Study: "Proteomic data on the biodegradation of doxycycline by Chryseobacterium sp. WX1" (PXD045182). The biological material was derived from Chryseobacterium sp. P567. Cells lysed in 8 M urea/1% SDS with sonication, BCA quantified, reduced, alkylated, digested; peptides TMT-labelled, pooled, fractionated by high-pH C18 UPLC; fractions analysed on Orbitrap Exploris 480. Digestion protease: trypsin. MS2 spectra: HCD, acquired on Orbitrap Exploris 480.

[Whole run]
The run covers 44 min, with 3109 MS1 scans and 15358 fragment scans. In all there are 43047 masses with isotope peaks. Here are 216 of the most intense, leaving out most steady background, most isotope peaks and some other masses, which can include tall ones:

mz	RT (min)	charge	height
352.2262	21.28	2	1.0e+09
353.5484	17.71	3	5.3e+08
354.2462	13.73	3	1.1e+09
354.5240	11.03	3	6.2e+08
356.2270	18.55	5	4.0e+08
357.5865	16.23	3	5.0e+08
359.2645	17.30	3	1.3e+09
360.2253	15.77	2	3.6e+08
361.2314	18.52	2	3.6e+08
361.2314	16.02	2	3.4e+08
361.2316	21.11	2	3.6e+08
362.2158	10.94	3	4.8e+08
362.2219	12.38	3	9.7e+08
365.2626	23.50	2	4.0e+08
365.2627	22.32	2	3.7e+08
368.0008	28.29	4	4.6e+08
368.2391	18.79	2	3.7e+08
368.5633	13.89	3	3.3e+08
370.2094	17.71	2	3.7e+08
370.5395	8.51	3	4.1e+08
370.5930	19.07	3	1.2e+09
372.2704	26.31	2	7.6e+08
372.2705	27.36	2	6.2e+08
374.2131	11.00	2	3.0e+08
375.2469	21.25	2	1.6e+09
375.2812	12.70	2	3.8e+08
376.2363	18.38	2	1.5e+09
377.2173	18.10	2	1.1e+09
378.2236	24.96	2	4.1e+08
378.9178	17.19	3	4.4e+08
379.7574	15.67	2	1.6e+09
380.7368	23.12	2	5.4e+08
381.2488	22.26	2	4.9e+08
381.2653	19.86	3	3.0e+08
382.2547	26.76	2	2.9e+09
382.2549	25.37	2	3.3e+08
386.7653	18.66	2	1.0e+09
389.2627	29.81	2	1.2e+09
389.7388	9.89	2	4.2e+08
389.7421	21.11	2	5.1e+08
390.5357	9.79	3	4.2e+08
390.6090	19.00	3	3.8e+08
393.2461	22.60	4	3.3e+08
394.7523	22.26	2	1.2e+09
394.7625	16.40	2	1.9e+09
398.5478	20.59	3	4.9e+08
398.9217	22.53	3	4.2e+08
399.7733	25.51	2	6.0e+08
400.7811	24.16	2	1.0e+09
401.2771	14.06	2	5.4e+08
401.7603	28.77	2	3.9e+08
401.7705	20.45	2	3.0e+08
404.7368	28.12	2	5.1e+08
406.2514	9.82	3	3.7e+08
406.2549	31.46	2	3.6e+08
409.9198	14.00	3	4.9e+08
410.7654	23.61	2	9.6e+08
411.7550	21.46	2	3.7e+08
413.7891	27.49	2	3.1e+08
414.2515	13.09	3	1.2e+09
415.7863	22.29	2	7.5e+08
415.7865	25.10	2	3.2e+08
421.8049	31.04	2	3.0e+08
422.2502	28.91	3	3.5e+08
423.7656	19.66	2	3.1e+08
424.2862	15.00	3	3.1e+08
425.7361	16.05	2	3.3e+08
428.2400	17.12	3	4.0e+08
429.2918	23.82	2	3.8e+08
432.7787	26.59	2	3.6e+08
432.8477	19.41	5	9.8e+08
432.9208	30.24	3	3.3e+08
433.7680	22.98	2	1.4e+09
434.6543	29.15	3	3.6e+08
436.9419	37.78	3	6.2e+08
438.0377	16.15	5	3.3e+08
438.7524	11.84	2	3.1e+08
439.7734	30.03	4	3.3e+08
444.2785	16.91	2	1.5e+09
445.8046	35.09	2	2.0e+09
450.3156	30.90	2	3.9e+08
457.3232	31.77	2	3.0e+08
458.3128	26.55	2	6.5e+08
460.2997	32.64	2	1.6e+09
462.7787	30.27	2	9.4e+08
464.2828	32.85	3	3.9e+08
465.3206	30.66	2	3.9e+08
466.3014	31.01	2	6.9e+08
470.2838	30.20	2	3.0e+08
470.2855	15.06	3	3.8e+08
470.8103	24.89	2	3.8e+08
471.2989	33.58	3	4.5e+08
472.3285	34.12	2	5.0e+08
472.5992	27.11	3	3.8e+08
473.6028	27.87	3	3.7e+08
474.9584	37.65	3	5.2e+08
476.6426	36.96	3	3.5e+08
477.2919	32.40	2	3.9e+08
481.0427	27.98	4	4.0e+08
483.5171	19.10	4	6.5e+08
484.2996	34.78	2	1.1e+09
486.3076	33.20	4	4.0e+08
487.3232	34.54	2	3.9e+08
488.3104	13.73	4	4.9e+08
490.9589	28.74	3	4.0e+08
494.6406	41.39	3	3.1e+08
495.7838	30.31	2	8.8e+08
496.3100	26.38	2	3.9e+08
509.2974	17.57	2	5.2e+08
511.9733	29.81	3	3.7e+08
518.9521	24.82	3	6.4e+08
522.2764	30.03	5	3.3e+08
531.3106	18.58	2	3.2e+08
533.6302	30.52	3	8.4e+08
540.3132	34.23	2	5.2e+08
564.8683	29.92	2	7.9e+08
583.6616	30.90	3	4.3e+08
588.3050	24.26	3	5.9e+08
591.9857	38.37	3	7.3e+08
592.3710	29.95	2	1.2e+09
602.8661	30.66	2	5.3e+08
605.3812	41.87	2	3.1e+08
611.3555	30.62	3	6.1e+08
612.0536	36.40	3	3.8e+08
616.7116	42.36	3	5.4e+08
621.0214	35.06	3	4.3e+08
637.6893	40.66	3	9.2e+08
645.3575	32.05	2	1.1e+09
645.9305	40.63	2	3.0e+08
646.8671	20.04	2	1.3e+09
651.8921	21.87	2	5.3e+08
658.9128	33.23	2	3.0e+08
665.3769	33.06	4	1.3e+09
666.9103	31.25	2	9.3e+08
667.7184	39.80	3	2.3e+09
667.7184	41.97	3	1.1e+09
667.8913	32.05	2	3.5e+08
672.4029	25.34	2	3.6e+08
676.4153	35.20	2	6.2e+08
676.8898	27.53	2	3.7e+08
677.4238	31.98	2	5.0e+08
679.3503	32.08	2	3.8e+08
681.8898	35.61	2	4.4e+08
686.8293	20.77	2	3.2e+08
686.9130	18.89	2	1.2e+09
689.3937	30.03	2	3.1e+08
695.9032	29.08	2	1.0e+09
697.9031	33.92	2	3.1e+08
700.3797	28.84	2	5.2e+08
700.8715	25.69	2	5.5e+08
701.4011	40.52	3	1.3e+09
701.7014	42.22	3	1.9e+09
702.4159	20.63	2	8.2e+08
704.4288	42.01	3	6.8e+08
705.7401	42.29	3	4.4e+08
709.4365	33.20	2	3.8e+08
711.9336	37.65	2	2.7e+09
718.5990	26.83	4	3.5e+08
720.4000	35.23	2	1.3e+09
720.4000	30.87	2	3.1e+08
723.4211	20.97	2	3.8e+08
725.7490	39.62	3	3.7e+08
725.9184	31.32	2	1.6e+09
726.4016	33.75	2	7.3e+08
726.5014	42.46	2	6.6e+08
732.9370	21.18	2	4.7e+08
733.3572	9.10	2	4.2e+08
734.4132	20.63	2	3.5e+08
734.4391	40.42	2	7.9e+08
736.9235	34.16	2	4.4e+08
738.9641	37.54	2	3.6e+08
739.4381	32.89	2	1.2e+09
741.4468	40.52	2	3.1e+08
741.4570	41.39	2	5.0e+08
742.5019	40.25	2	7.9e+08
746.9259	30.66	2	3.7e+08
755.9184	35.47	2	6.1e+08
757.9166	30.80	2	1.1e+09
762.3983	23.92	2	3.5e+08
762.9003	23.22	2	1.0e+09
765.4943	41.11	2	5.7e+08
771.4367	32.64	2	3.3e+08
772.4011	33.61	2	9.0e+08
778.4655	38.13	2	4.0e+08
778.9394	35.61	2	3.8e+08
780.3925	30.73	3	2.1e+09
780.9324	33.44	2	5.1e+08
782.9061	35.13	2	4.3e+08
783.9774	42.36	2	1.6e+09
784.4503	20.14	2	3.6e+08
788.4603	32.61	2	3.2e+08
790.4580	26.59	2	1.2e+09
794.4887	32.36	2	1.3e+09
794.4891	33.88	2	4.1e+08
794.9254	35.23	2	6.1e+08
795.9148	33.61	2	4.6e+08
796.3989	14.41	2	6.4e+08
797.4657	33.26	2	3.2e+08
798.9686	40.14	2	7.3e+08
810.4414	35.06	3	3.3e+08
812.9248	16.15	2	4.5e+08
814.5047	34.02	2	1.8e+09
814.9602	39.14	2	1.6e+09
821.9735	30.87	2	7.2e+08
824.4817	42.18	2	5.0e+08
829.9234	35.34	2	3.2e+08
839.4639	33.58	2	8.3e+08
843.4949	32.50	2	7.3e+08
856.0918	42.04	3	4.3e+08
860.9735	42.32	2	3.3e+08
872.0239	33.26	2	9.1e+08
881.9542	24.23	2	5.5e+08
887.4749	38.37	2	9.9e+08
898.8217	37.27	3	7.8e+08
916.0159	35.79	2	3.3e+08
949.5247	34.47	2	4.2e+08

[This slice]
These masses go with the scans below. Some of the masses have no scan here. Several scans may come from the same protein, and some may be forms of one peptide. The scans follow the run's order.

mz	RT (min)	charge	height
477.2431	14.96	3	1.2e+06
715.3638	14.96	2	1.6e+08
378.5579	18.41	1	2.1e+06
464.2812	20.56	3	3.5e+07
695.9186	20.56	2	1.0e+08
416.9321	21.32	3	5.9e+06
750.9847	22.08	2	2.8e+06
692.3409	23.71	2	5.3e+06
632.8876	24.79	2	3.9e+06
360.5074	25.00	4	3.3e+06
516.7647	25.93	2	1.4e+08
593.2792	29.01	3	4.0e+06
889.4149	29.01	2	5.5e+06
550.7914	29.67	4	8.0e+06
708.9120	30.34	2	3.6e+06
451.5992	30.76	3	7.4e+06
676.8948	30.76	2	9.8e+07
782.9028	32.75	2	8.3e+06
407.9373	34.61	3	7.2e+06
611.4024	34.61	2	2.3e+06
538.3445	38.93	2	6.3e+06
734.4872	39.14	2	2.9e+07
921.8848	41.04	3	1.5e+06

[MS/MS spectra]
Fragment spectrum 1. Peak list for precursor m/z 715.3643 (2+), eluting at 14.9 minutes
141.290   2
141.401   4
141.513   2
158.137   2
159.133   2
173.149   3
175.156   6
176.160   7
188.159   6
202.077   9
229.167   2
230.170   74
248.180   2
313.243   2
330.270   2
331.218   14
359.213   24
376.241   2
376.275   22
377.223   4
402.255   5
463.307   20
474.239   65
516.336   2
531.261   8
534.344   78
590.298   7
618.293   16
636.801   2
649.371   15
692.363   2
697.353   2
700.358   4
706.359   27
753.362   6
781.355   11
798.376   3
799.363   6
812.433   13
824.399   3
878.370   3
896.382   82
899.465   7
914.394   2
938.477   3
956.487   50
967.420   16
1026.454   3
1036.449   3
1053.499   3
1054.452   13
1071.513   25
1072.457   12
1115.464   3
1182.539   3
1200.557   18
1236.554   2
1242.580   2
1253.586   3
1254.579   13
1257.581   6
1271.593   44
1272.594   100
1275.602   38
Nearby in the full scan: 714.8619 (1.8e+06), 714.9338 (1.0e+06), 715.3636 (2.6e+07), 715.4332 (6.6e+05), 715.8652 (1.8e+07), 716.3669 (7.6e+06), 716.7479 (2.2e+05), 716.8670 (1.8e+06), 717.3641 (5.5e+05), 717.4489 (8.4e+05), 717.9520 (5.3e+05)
ID: [TMT6plex]-EDGSYDASK[TMT6plex]
Match confidence: 0.99
Ion assignments:
* 376.275 = y_1
* 463.307 = y_2
* 534.344 = y_3
* 649.371 = y_4
* 812.433 = y_5
* 899.465 = y_6
* 956.487 = y_7
* 1071.513 = y_8
* 359.213 = b_1
* 474.239 = b_2
* 531.261 = b_3
* 618.293 = b_4
* 781.355 = b_5
* 896.382 = b_6
* 967.420 = b_7
* 1054.452 = b_8
* 516.336 = y_3-H2O
* 938.477 = y_7-H2O
* 1053.499 = y_8-H2O
* 878.370 = b_6-H2O
* 1036.449 = b_8-H2O
* 331.218 = a_1
* 590.298 = a_4
* 753.362 = a_5
* 1026.454 = a_8
* 706.359 = precursor-H2O++
* 230.170 = cleaved tag

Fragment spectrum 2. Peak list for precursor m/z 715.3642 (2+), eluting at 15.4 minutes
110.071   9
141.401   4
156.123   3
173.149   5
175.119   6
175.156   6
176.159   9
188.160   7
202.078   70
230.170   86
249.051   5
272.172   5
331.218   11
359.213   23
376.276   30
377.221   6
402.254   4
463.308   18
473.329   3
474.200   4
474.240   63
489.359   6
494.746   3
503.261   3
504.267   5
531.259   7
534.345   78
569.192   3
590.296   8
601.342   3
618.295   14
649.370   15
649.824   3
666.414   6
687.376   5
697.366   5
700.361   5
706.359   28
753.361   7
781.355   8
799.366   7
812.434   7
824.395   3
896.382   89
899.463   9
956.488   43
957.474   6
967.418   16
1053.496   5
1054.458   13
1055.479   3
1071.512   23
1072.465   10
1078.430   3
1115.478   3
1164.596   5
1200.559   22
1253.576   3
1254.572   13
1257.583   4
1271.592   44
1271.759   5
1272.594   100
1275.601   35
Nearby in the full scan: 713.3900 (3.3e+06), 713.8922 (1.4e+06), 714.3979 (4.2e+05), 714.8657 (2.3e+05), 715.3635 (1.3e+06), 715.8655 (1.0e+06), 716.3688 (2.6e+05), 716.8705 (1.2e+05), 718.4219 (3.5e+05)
The same precursor as scan 1. Shared peaks include that scan's y_1, y_2, y_3, y_4, y_5, y_6, y_7 and y_8.
ID: [TMT6plex]-EDGSYDASK[TMT6plex]
Match confidence: 0.99
Ion assignments:
* 376.276 = y_1
* 463.308 = y_2
* 534.345 = y_3
* 649.370 = y_4
* 812.434 = y_5
* 899.463 = y_6
* 956.488 = y_7
* 1071.512 = y_8
* 359.213 = b_1
* 474.240 = b_2
* 531.259 = b_3
* 618.295 = b_4
* 781.355 = b_5
* 896.382 = b_6
* 967.418 = b_7
* 1054.458 = b_8
* 1053.496 = y_8-H2O
* 331.218 = a_1
* 503.261 = a_3
* 590.296 = a_4
* 753.361 = a_5
* 706.359 = precursor-H2O++
* 230.170 = cleaved tag

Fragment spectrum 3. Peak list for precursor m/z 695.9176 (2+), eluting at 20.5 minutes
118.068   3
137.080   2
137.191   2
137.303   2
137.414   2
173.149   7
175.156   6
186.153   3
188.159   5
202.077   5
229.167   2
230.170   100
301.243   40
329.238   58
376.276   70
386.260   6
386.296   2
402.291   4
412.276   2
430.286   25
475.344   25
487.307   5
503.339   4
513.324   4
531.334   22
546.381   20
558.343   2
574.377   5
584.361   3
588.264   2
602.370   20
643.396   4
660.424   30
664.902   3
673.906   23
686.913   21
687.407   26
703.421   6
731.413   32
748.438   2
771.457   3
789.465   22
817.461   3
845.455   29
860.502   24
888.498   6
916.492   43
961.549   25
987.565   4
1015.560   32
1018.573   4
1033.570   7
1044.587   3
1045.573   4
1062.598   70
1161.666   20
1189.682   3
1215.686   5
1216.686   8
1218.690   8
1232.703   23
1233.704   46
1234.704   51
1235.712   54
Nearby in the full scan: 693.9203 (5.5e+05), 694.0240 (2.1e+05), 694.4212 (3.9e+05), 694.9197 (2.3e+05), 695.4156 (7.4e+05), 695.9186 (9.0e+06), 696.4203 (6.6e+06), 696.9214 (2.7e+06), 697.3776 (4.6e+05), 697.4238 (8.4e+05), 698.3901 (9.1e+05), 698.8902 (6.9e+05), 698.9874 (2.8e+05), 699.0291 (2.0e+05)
ID: [TMT6plex]-VTTAENAVK[TMT6plex]
Match confidence: 0.99
Ion assignments:
* 376.276 = y_1
* 475.344 = y_2
* 546.381 = y_3
* 660.424 = y_4
* 789.465 = y_5
* 860.502 = y_6
* 961.549 = y_7
* 1062.598 = y_8
* 329.238 = b_1
* 430.286 = b_2
* 531.334 = b_3
* 602.370 = b_4
* 731.413 = b_5
* 845.455 = b_6
* 916.492 = b_7
* 1015.560 = b_8
* 643.396 = y_4-NH3
* 771.457 = y_5-H2O
* 1044.587 = y_8-H2O
* 1045.573 = y_8-NH3
* 412.276 = b_2-H2O
* 513.324 = b_3-H2O
* 584.361 = b_4-H2O
* 301.243 = a_1
* 402.291 = a_2
* 503.339 = a_3
* 574.377 = a_4
* 703.421 = a_5
* 817.461 = a_6
* 888.498 = a_7
* 987.565 = a_8
* 686.913 = precursor-H2O++
* 687.407 = precursor-NH3++
* 230.170 = cleaved tag

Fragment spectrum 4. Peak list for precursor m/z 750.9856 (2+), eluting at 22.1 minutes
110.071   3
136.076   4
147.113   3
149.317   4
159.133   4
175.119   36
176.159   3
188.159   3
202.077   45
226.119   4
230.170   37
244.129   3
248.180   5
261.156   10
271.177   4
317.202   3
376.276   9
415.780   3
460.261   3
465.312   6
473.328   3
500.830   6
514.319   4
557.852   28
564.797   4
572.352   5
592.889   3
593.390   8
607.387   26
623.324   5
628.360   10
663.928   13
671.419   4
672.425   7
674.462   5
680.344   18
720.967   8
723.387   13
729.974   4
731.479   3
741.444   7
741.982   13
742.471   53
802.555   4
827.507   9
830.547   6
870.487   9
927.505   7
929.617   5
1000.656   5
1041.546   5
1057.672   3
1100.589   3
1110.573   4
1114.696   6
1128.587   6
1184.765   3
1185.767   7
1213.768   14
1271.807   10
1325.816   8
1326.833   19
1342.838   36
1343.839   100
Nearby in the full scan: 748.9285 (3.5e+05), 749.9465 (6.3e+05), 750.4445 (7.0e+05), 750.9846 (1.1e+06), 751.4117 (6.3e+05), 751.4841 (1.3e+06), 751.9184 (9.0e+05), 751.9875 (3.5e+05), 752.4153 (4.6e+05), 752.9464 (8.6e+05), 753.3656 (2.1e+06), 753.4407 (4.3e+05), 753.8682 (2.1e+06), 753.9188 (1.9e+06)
ID: [TMT6plex]-SK[TMT6plex]GVVAGGVLR
Match confidence: 0.99
Ion assignments:
* 175.119 = y_1
* 572.352 = y_6
* 671.419 = y_7
* 827.507 = y_9
* 1184.765 = y_10
* 592.889 = y_10++
* 317.202 = b_1
* 674.462 = b_2
* 731.479 = b_3
* 830.547 = b_4
* 929.617 = b_5
* 465.312 = b_5++
* 1000.656 = b_6
* 500.830 = b_6++
* 1057.672 = b_7
* 1114.696 = b_8
* 557.852 = b_8++
* 1213.768 = b_9
* 607.387 = b_9++
* 663.928 = b_10++
* 271.177 = y_2-NH3
* 802.555 = a_4
* 1185.767 = a_9
* 741.982 = precursor-H2O++
* 742.471 = precursor-NH3++
* 230.170 = cleaved tag

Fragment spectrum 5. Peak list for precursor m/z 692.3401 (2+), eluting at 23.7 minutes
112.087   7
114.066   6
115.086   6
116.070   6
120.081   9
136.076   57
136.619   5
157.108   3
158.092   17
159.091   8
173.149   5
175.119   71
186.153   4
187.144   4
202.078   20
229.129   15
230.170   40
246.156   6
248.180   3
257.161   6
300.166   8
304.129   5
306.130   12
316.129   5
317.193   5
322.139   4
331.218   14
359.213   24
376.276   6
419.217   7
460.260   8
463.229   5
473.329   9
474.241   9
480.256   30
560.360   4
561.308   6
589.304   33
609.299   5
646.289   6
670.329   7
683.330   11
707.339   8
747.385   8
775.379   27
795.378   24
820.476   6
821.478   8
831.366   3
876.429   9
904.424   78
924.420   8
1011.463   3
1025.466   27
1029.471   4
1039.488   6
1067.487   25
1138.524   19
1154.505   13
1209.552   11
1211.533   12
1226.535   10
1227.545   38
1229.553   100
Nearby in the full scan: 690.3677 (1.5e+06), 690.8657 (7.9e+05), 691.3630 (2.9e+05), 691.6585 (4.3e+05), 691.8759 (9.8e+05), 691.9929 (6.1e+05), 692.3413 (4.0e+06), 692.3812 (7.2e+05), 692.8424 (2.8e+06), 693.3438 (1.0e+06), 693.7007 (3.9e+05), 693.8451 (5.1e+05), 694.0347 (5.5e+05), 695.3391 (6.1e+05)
ID: [TMT6plex]-ETEWEYAAR
Match confidence: 0.99
Ion assignments:
* 175.119 = y_1
* 246.156 = y_2
* 317.193 = y_3
* 480.256 = y_4
* 609.299 = y_5
* 795.378 = y_6
* 924.420 = y_7
* 1025.466 = y_8
* 359.213 = b_1
* 460.260 = b_2
* 589.304 = b_3
* 775.379 = b_4
* 904.424 = b_5
* 1067.487 = b_6
* 1138.524 = b_7
* 1209.552 = b_8
* 157.108 = y_1-H2O
* 158.092 = y_1-NH3
* 229.129 = y_2-NH3
* 300.166 = y_3-NH3
* 463.229 = y_4-NH3
* 331.218 = a_1
* 561.308 = a_3
* 747.385 = a_4
* 876.429 = a_5
* 1039.488 = a_6
* 683.330 = precursor-H2O++
* 316.129 = int. EW
* 112.087 = immonium R-NH3
* 136.076 = immonium Y
* 159.091 = immonium W
* 230.170 = cleaved tag

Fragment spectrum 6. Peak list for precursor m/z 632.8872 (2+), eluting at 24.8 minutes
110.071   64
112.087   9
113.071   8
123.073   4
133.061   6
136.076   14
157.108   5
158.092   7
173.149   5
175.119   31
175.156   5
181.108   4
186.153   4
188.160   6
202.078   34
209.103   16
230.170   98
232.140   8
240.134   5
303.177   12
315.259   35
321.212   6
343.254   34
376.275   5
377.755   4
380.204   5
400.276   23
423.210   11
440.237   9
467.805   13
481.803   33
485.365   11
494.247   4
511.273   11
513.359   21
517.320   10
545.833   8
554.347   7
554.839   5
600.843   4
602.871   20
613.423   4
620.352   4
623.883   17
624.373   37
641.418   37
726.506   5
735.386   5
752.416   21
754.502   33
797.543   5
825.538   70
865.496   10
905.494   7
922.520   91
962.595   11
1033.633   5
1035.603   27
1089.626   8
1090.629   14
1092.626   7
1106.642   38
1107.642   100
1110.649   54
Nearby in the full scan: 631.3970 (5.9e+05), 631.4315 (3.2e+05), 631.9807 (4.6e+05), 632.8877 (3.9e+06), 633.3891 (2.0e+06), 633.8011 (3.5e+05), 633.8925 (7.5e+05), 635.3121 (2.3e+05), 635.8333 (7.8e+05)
ID: [TMT6plex]-IGIQLAHAGR
Match confidence: 0.99
Ion assignments:
* 175.119 = y_1
* 232.140 = y_2
* 303.177 = y_3
* 440.237 = y_4
* 511.273 = y_5
* 752.416 = y_7
* 865.496 = y_8
* 922.520 = y_9
* 343.254 = b_1
* 400.276 = b_2
* 513.359 = b_3
* 641.418 = b_4
* 754.502 = b_5
* 825.538 = b_6
* 962.595 = b_7
* 481.803 = b_7++
* 1033.633 = b_8
* 517.320 = b_8++
* 545.833 = b_9++
* 157.108 = y_1-H2O
* 158.092 = y_1-NH3
* 423.210 = y_4-NH3
* 494.247 = y_5-NH3
* 735.386 = y_7-NH3
* 905.494 = y_9-NH3
* 315.259 = a_1
* 485.365 = a_3
* 613.423 = a_4
* 726.506 = a_5
* 797.543 = a_6
* 623.883 = precursor-H2O++
* 624.373 = precursor-NH3++
* 181.108 = int. AH-CO
* 209.103 = int. AH
* 110.071 = immonium H
* 112.087 = immonium R-NH3
* 230.170 = cleaved tag

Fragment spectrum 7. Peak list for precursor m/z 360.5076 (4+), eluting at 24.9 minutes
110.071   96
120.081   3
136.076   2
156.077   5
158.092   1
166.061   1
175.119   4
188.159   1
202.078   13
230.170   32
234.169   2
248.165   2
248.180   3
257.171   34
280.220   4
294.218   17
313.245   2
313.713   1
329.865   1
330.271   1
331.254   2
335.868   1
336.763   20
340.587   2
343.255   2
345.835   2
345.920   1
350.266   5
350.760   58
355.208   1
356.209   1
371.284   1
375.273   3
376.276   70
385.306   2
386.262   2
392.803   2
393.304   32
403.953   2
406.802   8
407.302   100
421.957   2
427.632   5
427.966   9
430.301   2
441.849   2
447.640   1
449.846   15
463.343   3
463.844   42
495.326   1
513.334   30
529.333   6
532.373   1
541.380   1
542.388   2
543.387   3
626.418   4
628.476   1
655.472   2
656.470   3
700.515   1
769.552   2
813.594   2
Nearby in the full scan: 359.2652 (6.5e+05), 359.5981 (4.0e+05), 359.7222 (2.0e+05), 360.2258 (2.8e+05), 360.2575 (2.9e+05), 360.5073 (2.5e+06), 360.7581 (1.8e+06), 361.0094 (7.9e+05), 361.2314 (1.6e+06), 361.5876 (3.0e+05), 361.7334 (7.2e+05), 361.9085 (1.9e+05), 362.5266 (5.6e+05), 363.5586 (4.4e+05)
ID: unidentified

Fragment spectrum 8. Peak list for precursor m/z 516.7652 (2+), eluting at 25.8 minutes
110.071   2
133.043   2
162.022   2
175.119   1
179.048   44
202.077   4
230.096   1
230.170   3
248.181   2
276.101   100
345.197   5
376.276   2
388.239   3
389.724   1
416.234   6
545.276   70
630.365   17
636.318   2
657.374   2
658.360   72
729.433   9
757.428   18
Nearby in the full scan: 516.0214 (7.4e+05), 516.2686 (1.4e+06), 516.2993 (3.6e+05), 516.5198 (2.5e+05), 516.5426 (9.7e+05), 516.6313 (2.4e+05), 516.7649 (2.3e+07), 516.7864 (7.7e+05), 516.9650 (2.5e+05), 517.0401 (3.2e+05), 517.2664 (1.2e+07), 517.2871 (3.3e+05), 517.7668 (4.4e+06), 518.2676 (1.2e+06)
ID: [TMT6plex]-DAELVPC[Carbamidomethyl]
Match confidence: 0.99
Ion assignments:
* 179.048 = y_1
* 276.101 = y_2
* 345.197 = b_1
* 416.234 = b_2
* 545.276 = b_3
* 658.360 = b_4
* 757.428 = b_5
* 388.239 = a_2
* 630.365 = a_4
* 729.433 = a_5
* 133.043 = immonium C(cam)
* 230.170 = cleaved tag

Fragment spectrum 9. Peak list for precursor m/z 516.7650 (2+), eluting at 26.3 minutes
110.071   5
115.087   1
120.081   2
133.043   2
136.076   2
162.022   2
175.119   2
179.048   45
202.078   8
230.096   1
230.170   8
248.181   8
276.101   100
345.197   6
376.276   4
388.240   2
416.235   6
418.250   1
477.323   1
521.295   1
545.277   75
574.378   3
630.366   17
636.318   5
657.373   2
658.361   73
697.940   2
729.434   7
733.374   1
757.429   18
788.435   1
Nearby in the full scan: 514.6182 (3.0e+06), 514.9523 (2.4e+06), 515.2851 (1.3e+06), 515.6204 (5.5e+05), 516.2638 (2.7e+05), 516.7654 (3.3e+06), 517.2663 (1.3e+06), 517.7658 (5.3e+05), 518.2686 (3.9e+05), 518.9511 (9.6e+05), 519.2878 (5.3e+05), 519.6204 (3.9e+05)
Same precursor as scan 8. Recurring here: that scan's b_1, b_2, b_3, b_4, b_5, y_1 and y_2.
ID: [TMT6plex]-DAELVPC[Carbamidomethyl]
Match confidence: 0.99
Ion assignments:
* 179.048 = y_1
* 276.101 = y_2
* 345.197 = b_1
* 416.235 = b_2
* 545.277 = b_3
* 658.361 = b_4
* 757.429 = b_5
* 388.240 = a_2
* 630.366 = a_4
* 729.434 = a_5
* 133.043 = immonium C(cam)
* 230.170 = cleaved tag

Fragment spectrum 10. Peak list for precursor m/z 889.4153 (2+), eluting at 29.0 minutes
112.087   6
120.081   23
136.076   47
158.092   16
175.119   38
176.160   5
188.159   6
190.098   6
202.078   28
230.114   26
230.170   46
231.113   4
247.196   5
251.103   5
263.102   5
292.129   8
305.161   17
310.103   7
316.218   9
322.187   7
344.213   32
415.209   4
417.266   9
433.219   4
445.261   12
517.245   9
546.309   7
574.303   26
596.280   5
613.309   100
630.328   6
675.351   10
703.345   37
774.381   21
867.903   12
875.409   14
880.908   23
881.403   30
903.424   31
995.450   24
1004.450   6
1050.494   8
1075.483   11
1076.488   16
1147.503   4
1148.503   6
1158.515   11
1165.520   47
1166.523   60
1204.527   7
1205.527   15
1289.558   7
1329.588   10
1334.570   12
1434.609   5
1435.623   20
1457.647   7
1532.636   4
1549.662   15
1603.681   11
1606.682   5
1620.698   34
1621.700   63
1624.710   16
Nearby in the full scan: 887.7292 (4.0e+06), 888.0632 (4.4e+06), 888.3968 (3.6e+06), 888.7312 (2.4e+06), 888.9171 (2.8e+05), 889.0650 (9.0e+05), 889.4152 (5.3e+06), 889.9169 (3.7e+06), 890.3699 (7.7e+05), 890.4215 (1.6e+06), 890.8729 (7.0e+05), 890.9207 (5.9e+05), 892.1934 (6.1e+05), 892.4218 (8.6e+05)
ID: [TMT6plex]-NTEEAEFDYQFR
Match confidence: 0.99
Ion assignments:
* 175.119 = y_1
* 322.187 = y_2
* 613.309 = y_4
* 875.409 = y_6
* 1004.450 = y_7
* 1075.483 = y_8
* 1204.527 = y_9
* 1434.609 = y_11
* 344.213 = b_1
* 445.261 = b_2
* 574.303 = b_3
* 703.345 = b_4
* 774.381 = b_5
* 903.424 = b_6
* 1050.494 = b_7
* 1165.520 = b_8
* 158.092 = y_1-NH3
* 305.161 = y_2-NH3
* 433.219 = y_3-NH3
* 596.280 = y_4-NH3
* 1147.503 = b_8-H2O
* 1148.503 = b_8-NH3
* 316.218 = a_1
* 417.266 = a_2
* 546.309 = a_3
* 675.351 = a_4
* 880.908 = precursor-NH3++
* 263.102 = int. FD
* 292.129 = int. YQ
* 112.087 = immonium R-NH3
* 120.081 = immonium F
* 136.076 = immonium Y
* 230.170 = cleaved tag
* 881.403 = precursor-NH3++ M+1
* 1166.523 = b_8 M+1

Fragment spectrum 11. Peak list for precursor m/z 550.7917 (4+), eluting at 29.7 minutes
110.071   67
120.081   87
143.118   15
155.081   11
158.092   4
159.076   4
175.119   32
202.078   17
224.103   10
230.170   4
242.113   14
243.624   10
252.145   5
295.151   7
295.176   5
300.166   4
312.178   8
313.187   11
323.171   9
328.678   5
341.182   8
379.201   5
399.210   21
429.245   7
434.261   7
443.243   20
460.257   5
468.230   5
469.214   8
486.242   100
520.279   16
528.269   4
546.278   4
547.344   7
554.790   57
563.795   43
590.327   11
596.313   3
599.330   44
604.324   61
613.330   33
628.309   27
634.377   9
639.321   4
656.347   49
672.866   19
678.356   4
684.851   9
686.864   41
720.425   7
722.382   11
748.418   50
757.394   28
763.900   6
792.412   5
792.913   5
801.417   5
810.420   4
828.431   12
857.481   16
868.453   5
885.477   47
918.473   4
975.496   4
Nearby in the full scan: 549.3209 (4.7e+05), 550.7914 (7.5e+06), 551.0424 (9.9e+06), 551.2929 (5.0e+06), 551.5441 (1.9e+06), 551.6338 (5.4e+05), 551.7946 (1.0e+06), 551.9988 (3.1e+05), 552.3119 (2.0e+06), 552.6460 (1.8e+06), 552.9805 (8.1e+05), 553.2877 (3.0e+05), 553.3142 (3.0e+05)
ID: [TMT6plex]-GFLSNHPGSVFATGISSHR
Match confidence: 0.99
Ion assignments:
* 175.119 = y_1
* 312.178 = y_2
* 399.210 = y_3
* 486.242 = y_4
* 243.624 = y_4++
* 599.330 = y_5
* 300.166 = y_5++
* 656.347 = y_6
* 328.678 = y_6++
* 757.394 = y_7
* 379.201 = y_7++
* 828.431 = y_8
* 975.496 = y_9
* 434.261 = b_2
* 547.344 = b_3
* 634.377 = b_4
* 748.418 = b_5
* 885.477 = b_6
* 443.243 = b_6++
* 520.279 = b_8++
* 563.795 = b_9++
* 613.330 = b_10++
* 686.864 = b_11++
* 722.382 = b_12++
* 801.417 = b_14++
* 158.092 = y_1-NH3
* 295.151 = y_2-NH3
* 468.230 = y_4-H2O
* 469.214 = y_4-NH3
* 639.321 = y_6-NH3
* 810.420 = y_8-H2O
* 868.453 = b_6-NH3
* 554.790 = b_9-H2O++
* 604.324 = b_10-H2O++
* 678.356 = b_11-NH3++
* 763.900 = b_13-H2O++
* 792.412 = b_14-H2O++
* 720.425 = a_5
* 857.481 = a_6
* 155.081 = int. PG
* 159.076 = int. TG
* 224.103 = int. PGS-H2O
* 242.113 = int. PGS
* 341.182 = int. PGSV
* 110.071 = immonium H
* 120.081 = immonium F
* 230.170 = cleaved tag
* 792.913 = b_14-H2O++ M+1

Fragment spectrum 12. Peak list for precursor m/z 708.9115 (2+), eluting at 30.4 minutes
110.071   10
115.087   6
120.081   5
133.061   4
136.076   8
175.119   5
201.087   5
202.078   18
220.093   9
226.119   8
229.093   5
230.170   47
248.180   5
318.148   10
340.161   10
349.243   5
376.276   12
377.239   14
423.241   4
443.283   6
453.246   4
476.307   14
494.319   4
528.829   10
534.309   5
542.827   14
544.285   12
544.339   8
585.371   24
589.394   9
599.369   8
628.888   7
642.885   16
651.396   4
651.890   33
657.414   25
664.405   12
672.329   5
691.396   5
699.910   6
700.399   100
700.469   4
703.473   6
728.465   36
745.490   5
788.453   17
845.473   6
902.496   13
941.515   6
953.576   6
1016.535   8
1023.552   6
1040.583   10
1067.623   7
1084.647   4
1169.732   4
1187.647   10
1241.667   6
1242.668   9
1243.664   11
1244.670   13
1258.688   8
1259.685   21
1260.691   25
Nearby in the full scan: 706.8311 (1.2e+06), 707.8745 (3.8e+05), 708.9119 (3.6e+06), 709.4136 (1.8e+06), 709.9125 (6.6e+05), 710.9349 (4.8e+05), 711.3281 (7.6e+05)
ID: [TMT6plex]-FVLRPQNISN
Match confidence: 0.99
Ion assignments:
* 133.061 = y_1
* 220.093 = y_2
* 672.329 = y_6
* 941.515 = y_8
* 1040.583 = y_9
* 377.239 = b_1
* 476.307 = b_2
* 589.394 = b_3
* 745.490 = b_4
* 1084.647 = b_7
* 542.827 = b_7++
* 599.369 = b_8++
* 642.885 = b_9++
* 1023.552 = y_9-NH3
* 728.465 = b_4-NH3
* 953.576 = b_6-NH3
* 1067.623 = b_7-NH3
* 534.309 = b_7-NH3++
* 349.243 = a_1
* 699.910 = precursor-H2O++
* 700.399 = precursor-NH3++
* 340.161 = int. PQN
* 453.246 = int. PQNI
* 120.081 = immonium F
* 230.170 = cleaved tag

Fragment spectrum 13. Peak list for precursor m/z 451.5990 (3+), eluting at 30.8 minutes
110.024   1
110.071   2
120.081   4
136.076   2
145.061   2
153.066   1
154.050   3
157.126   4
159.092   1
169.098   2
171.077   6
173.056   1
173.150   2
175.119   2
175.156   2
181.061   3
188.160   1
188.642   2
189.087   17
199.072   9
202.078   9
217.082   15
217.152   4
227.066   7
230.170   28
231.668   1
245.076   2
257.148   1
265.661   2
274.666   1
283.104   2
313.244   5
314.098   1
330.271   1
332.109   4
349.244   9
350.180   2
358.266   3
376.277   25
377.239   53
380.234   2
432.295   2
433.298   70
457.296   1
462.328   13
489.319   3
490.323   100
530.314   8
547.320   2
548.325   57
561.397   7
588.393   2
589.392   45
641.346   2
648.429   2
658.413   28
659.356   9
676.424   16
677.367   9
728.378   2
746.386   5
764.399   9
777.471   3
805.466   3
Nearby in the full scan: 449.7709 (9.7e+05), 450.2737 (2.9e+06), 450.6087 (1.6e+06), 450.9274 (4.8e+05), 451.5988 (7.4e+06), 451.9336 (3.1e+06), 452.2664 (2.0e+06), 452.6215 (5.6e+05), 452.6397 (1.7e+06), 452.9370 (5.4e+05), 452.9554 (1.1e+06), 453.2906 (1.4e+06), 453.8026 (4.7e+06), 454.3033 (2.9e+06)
ID: [TMT6plex]-FLVSEDGK[TMT6plex]
Match confidence: 0.95
Ion assignments:
* 376.277 = y_1
* 188.642 = y_1++
* 433.298 = y_2
* 217.152 = y_2++
* 548.325 = y_3
* 274.666 = y_3++
* 677.367 = y_4
* 764.399 = y_5
* 377.239 = b_1
* 490.323 = b_2
* 589.392 = b_3
* 676.424 = b_4
* 805.466 = b_5
* 358.266 = y_1-H2O
* 530.314 = y_3-H2O
* 265.661 = y_3-H2O++
* 659.356 = y_4-H2O
* 746.386 = y_5-H2O
* 658.413 = b_4-H2O
* 349.244 = a_1
* 462.328 = a_2
* 561.397 = a_3
* 648.429 = a_4
* 777.471 = a_5
* 145.061 = int. DG-CO
* 173.056 = int. DG
* 189.087 = int. SE-CO
* 199.072 = int. SE-H2O
* 217.082 = int. SE
* 227.066 = int. ED-H2O
* 245.076 = int. ED
* 314.098 = int. SED-H2O
* 332.109 = int. SED
* 120.081 = immonium F
* 230.170 = cleaved tag

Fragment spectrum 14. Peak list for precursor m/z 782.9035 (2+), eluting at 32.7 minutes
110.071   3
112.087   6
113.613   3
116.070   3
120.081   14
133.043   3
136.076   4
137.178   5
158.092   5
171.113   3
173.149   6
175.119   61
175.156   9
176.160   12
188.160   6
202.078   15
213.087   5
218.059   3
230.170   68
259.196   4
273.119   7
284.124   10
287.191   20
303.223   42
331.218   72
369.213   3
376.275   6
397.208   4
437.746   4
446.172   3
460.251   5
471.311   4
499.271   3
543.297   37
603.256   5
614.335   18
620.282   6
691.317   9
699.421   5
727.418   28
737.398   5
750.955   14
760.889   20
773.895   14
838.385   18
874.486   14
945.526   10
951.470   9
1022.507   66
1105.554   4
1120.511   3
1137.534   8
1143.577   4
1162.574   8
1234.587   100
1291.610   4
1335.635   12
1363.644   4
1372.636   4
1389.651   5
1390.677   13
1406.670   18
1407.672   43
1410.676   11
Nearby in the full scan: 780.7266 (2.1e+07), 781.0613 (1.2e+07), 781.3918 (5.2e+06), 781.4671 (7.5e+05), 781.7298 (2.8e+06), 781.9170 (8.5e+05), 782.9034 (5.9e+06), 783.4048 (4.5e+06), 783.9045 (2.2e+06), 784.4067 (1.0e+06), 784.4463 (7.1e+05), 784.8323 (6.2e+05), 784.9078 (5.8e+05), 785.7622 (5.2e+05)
ID: [TMT6plex]-TPDAIFAC[Carbamidomethyl]GIDR
Match confidence: 0.99
Ion assignments:
* 175.119 = y_1
* 460.251 = y_4
* 620.282 = y_5
* 691.317 = y_6
* 838.385 = y_7
* 951.470 = y_8
* 1022.507 = y_9
* 1137.534 = y_10
* 1234.587 = y_11
* 331.218 = b_1
* 543.297 = b_3
* 614.335 = b_4
* 727.418 = b_5
* 874.486 = b_6
* 945.526 = b_7
* 1105.554 = b_8
* 1162.574 = b_9
* 1390.677 = b_11
* 158.092 = y_1-NH3
* 273.119 = y_2-NH3
* 603.256 = y_5-NH3
* 1120.511 = y_10-NH3
* 303.223 = a_1
* 699.421 = a_5
* 773.895 = precursor-H2O++
* 171.113 = int. GI
* 213.087 = int. PD
* 218.059 = int. C[Carbamidomethyl]G
* 284.124 = int. PDA
* 397.208 = int. PDAI
* 446.172 = int. C[Carbamidomethyl]GID
* 112.087 = immonium R-NH3
* 120.081 = immonium F
* 133.043 = immonium C(cam)
* 230.170 = cleaved tag

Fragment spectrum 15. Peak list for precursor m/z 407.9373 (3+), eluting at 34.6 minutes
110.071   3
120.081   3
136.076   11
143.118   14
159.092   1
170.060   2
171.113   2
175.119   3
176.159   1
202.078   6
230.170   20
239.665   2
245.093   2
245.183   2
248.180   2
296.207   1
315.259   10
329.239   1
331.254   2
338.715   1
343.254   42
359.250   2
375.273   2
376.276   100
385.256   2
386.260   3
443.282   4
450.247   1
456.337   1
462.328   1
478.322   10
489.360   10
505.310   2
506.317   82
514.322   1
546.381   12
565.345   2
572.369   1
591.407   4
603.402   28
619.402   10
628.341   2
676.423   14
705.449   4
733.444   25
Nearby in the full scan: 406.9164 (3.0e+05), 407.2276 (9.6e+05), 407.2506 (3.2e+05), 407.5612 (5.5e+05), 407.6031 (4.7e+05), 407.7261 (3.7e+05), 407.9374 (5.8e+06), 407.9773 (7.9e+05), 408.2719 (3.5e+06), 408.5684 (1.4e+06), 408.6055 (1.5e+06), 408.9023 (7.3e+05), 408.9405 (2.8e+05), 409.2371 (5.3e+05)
ID: [TMT6plex]-LYIGGIK[TMT6plex]
Match confidence: 0.99
Ion assignments:
* 376.276 = y_1
* 489.360 = y_2
* 245.183 = y_2++
* 546.381 = y_3
* 603.402 = y_4
* 343.254 = b_1
* 506.317 = b_2
* 619.402 = b_3
* 676.423 = b_4
* 733.444 = b_5
* 359.250 = y_1-NH3
* 315.259 = a_1
* 478.322 = a_2
* 591.407 = a_3
* 705.449 = a_5
* 143.118 = int. IG-CO
* 171.113 = int. IG
* 136.076 = immonium Y
* 230.170 = cleaved tag

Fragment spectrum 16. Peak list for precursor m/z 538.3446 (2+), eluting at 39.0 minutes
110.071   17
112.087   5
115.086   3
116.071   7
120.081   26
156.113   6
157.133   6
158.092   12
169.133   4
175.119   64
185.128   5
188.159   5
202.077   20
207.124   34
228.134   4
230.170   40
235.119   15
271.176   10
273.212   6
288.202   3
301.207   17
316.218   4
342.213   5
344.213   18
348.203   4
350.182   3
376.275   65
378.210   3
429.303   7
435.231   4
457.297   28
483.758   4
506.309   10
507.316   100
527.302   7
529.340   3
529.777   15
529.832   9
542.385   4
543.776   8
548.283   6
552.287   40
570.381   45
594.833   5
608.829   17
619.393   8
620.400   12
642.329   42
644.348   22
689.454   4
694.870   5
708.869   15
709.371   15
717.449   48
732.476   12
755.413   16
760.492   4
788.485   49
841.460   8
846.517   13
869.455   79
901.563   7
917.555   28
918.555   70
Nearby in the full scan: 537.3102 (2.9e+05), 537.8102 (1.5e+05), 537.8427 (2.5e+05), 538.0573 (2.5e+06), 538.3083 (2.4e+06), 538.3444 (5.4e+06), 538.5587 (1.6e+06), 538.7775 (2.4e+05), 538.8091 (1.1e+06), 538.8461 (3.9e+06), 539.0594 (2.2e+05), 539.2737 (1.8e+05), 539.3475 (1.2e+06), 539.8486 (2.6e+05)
ID: [TMT6plex]-NLLFALR
Match confidence: 0.50
Alternative assignments: [TMT6plex]-NLLFAIR (confidence 0.50)
Leucine and isoleucine cannot be told apart here.
Ion assignments for the leading candidate:
* 175.119 = y_1
* 288.202 = y_2
* 506.309 = y_4
* 619.393 = y_5
* 732.476 = y_6
* 344.213 = b_1
* 457.297 = b_2
* 570.381 = b_3
* 717.449 = b_4
* 788.485 = b_5
* 901.563 = b_6
* 158.092 = y_1-NH3
* 271.176 = y_2-NH3
* 342.213 = y_3-NH3
* 316.218 = a_1
* 429.303 = a_2
* 542.385 = a_3
* 689.454 = a_4
* 760.492 = a_5
* 529.340 = precursor-H2O++
* 529.832 = precursor-NH3++
* 112.087 = immonium R-NH3
* 120.081 = immonium F
* 230.170 = cleaved tag

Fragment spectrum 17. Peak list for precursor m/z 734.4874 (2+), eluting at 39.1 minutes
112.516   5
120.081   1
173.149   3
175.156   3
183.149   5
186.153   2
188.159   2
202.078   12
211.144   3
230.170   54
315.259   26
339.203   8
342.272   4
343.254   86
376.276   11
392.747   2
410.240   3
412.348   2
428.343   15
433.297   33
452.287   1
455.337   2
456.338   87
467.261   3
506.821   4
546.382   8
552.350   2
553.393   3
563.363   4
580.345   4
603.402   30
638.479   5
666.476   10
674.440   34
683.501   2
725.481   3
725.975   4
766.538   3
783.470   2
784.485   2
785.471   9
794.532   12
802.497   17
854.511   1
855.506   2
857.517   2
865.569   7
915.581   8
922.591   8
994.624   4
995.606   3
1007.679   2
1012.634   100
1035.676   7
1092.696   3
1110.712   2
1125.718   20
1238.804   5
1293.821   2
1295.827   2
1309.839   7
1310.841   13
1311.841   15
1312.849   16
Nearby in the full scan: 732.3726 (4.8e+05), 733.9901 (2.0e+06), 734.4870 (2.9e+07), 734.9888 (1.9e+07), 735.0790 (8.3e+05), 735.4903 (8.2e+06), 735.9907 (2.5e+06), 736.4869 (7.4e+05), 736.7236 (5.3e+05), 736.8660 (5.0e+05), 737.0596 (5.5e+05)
ID: [TMT6plex]-LLPLQAGIGK[TMT6plex]
Match confidence: 0.99
Ion assignments:
* 376.276 = y_1
* 433.297 = y_2
* 546.382 = y_3
* 603.402 = y_4
* 674.440 = y_5
* 802.497 = y_6
* 915.581 = y_7
* 1012.634 = y_8
* 506.821 = y_8++
* 1125.718 = y_9
* 563.363 = y_9++
* 343.254 = b_1
* 456.338 = b_2
* 553.393 = b_3
* 666.476 = b_4
* 794.532 = b_5
* 865.569 = b_6
* 922.591 = b_7
* 1035.676 = b_8
* 1092.696 = b_9
* 785.471 = y_6-NH3
* 995.606 = y_8-NH3
* 315.259 = a_1
* 428.343 = a_2
* 638.479 = a_4
* 766.538 = a_5
* 1007.679 = a_8
* 725.481 = precursor-H2O++
* 725.975 = precursor-NH3++
* 183.149 = int. LP-CO
* 211.144 = int. LP
* 339.203 = int. PLQ
* 410.240 = int. PLQA
* 452.287 = int. LPLQ
* 467.261 = int. PLQAG
* 580.345 = int. PLQAGI
* 230.170 = cleaved tag

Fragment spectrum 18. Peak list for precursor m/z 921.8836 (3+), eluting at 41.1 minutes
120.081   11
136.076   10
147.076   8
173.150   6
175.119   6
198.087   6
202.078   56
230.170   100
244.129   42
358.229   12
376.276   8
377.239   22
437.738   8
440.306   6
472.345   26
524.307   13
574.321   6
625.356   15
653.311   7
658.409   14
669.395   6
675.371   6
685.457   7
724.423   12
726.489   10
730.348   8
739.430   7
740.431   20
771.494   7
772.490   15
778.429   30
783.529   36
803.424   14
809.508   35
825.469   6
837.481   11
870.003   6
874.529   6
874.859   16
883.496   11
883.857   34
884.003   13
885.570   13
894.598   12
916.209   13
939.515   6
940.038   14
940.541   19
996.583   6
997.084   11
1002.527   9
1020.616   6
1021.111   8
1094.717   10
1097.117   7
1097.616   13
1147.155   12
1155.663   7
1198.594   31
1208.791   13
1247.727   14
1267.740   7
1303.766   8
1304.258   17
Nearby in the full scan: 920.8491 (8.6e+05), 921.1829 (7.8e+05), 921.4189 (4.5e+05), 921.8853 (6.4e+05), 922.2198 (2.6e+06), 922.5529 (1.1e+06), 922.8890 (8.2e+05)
ID: no confident match

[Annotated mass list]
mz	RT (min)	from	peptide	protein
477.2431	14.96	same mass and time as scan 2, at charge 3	[TMT6plex]-EDGSYDASK[TMT6plex]	gldK
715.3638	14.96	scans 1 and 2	[TMT6plex]-EDGSYDASK[TMT6plex]	gldK
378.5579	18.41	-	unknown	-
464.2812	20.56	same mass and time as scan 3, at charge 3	[TMT6plex]-VTTAENAVK[TMT6plex]	Succinate CoA transferase (A0A411DQ81)
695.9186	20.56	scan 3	[TMT6plex]-VTTAENAVK[TMT6plex]	Succinate CoA transferase (A0A411DQ81)
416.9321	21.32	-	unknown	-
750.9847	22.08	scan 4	[TMT6plex]-SK[TMT6plex]GVVAGGVLR	rplY
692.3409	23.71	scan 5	[TMT6plex]-ETEWEYAAR	gldK
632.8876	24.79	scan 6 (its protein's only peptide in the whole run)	[TMT6plex]-IGIQLAHAGR	namA (rests on one peptide)
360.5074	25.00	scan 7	unknown	-
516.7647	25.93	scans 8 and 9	[TMT6plex]-DAELVPC[Carbamidomethyl]	rplY
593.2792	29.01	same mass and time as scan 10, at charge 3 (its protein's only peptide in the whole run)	[TMT6plex]-NTEEAEFDYQFR	Carboxypeptidase-like regulatory domain-containing protein (A0A411DQE6) (rests on one peptide)
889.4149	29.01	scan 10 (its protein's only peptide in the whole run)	[TMT6plex]-NTEEAEFDYQFR	Carboxypeptidase-like regulatory domain-containing protein (A0A411DQE6) (rests on one peptide)
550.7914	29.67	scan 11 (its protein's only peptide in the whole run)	[TMT6plex]-GFLSNHPGSVFATGISSHR	lnt (rests on one peptide)
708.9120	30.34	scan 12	[TMT6plex]-FVLRPQNISN	Succinate CoA transferase (A0A411DQ81)
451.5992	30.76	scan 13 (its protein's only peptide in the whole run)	[TMT6plex]-FLVSEDGK[TMT6plex]	WG repeat-containing protein (A0A411DIK7) (rests on one peptide)
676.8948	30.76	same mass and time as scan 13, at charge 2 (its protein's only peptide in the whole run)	[TMT6plex]-FLVSEDGK[TMT6plex]	WG repeat-containing protein (A0A411DIK7) (rests on one peptide)
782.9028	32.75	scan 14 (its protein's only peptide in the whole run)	[TMT6plex]-TPDAIFAC[Carbamidomethyl]GIDR	HD domain-containing protein (A0A411DJ06) (rests on one peptide)
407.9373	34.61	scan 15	[TMT6plex]-LYIGGIK[TMT6plex]	rplY
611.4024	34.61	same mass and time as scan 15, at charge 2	[TMT6plex]-LYIGGIK[TMT6plex]	rplY
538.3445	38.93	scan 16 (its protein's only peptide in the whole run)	[TMT6plex]-NLLFALR (I or L uncertain)	DNA methylase (A0AAD0YTT3) (rests on one peptide)
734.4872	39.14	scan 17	[TMT6plex]-LLPLQAGIGK[TMT6plex]	Succinate CoA transferase (A0A411DQ81)
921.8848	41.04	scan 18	unknown	-

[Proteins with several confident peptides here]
- Scans 1, 2 and 5: 2 peptides of Gliding motility lipoprotein GldK (gldK, A0A411DPX8, Chryseobacterium indologenes). These scans cover residues 159-167 and 318-326 of its 473 residues.
- Scans 3, 12 and 17: 3 peptides of Succinate CoA transferase (EU348_15530, A0A411DQ81, Chryseobacterium indologenes). These scans cover residues 14-22, 256-265 and 331-340 of its 503 residues.
- Scans 4, 8, 9 and 15: 3 peptides of Large ribosomal subunit protein bL25 (rplY, A0A1Z3W7D0, Chryseobacterium indologenes). These scans cover residues 24-30, 111-121 and 153-159 of its 217 residues.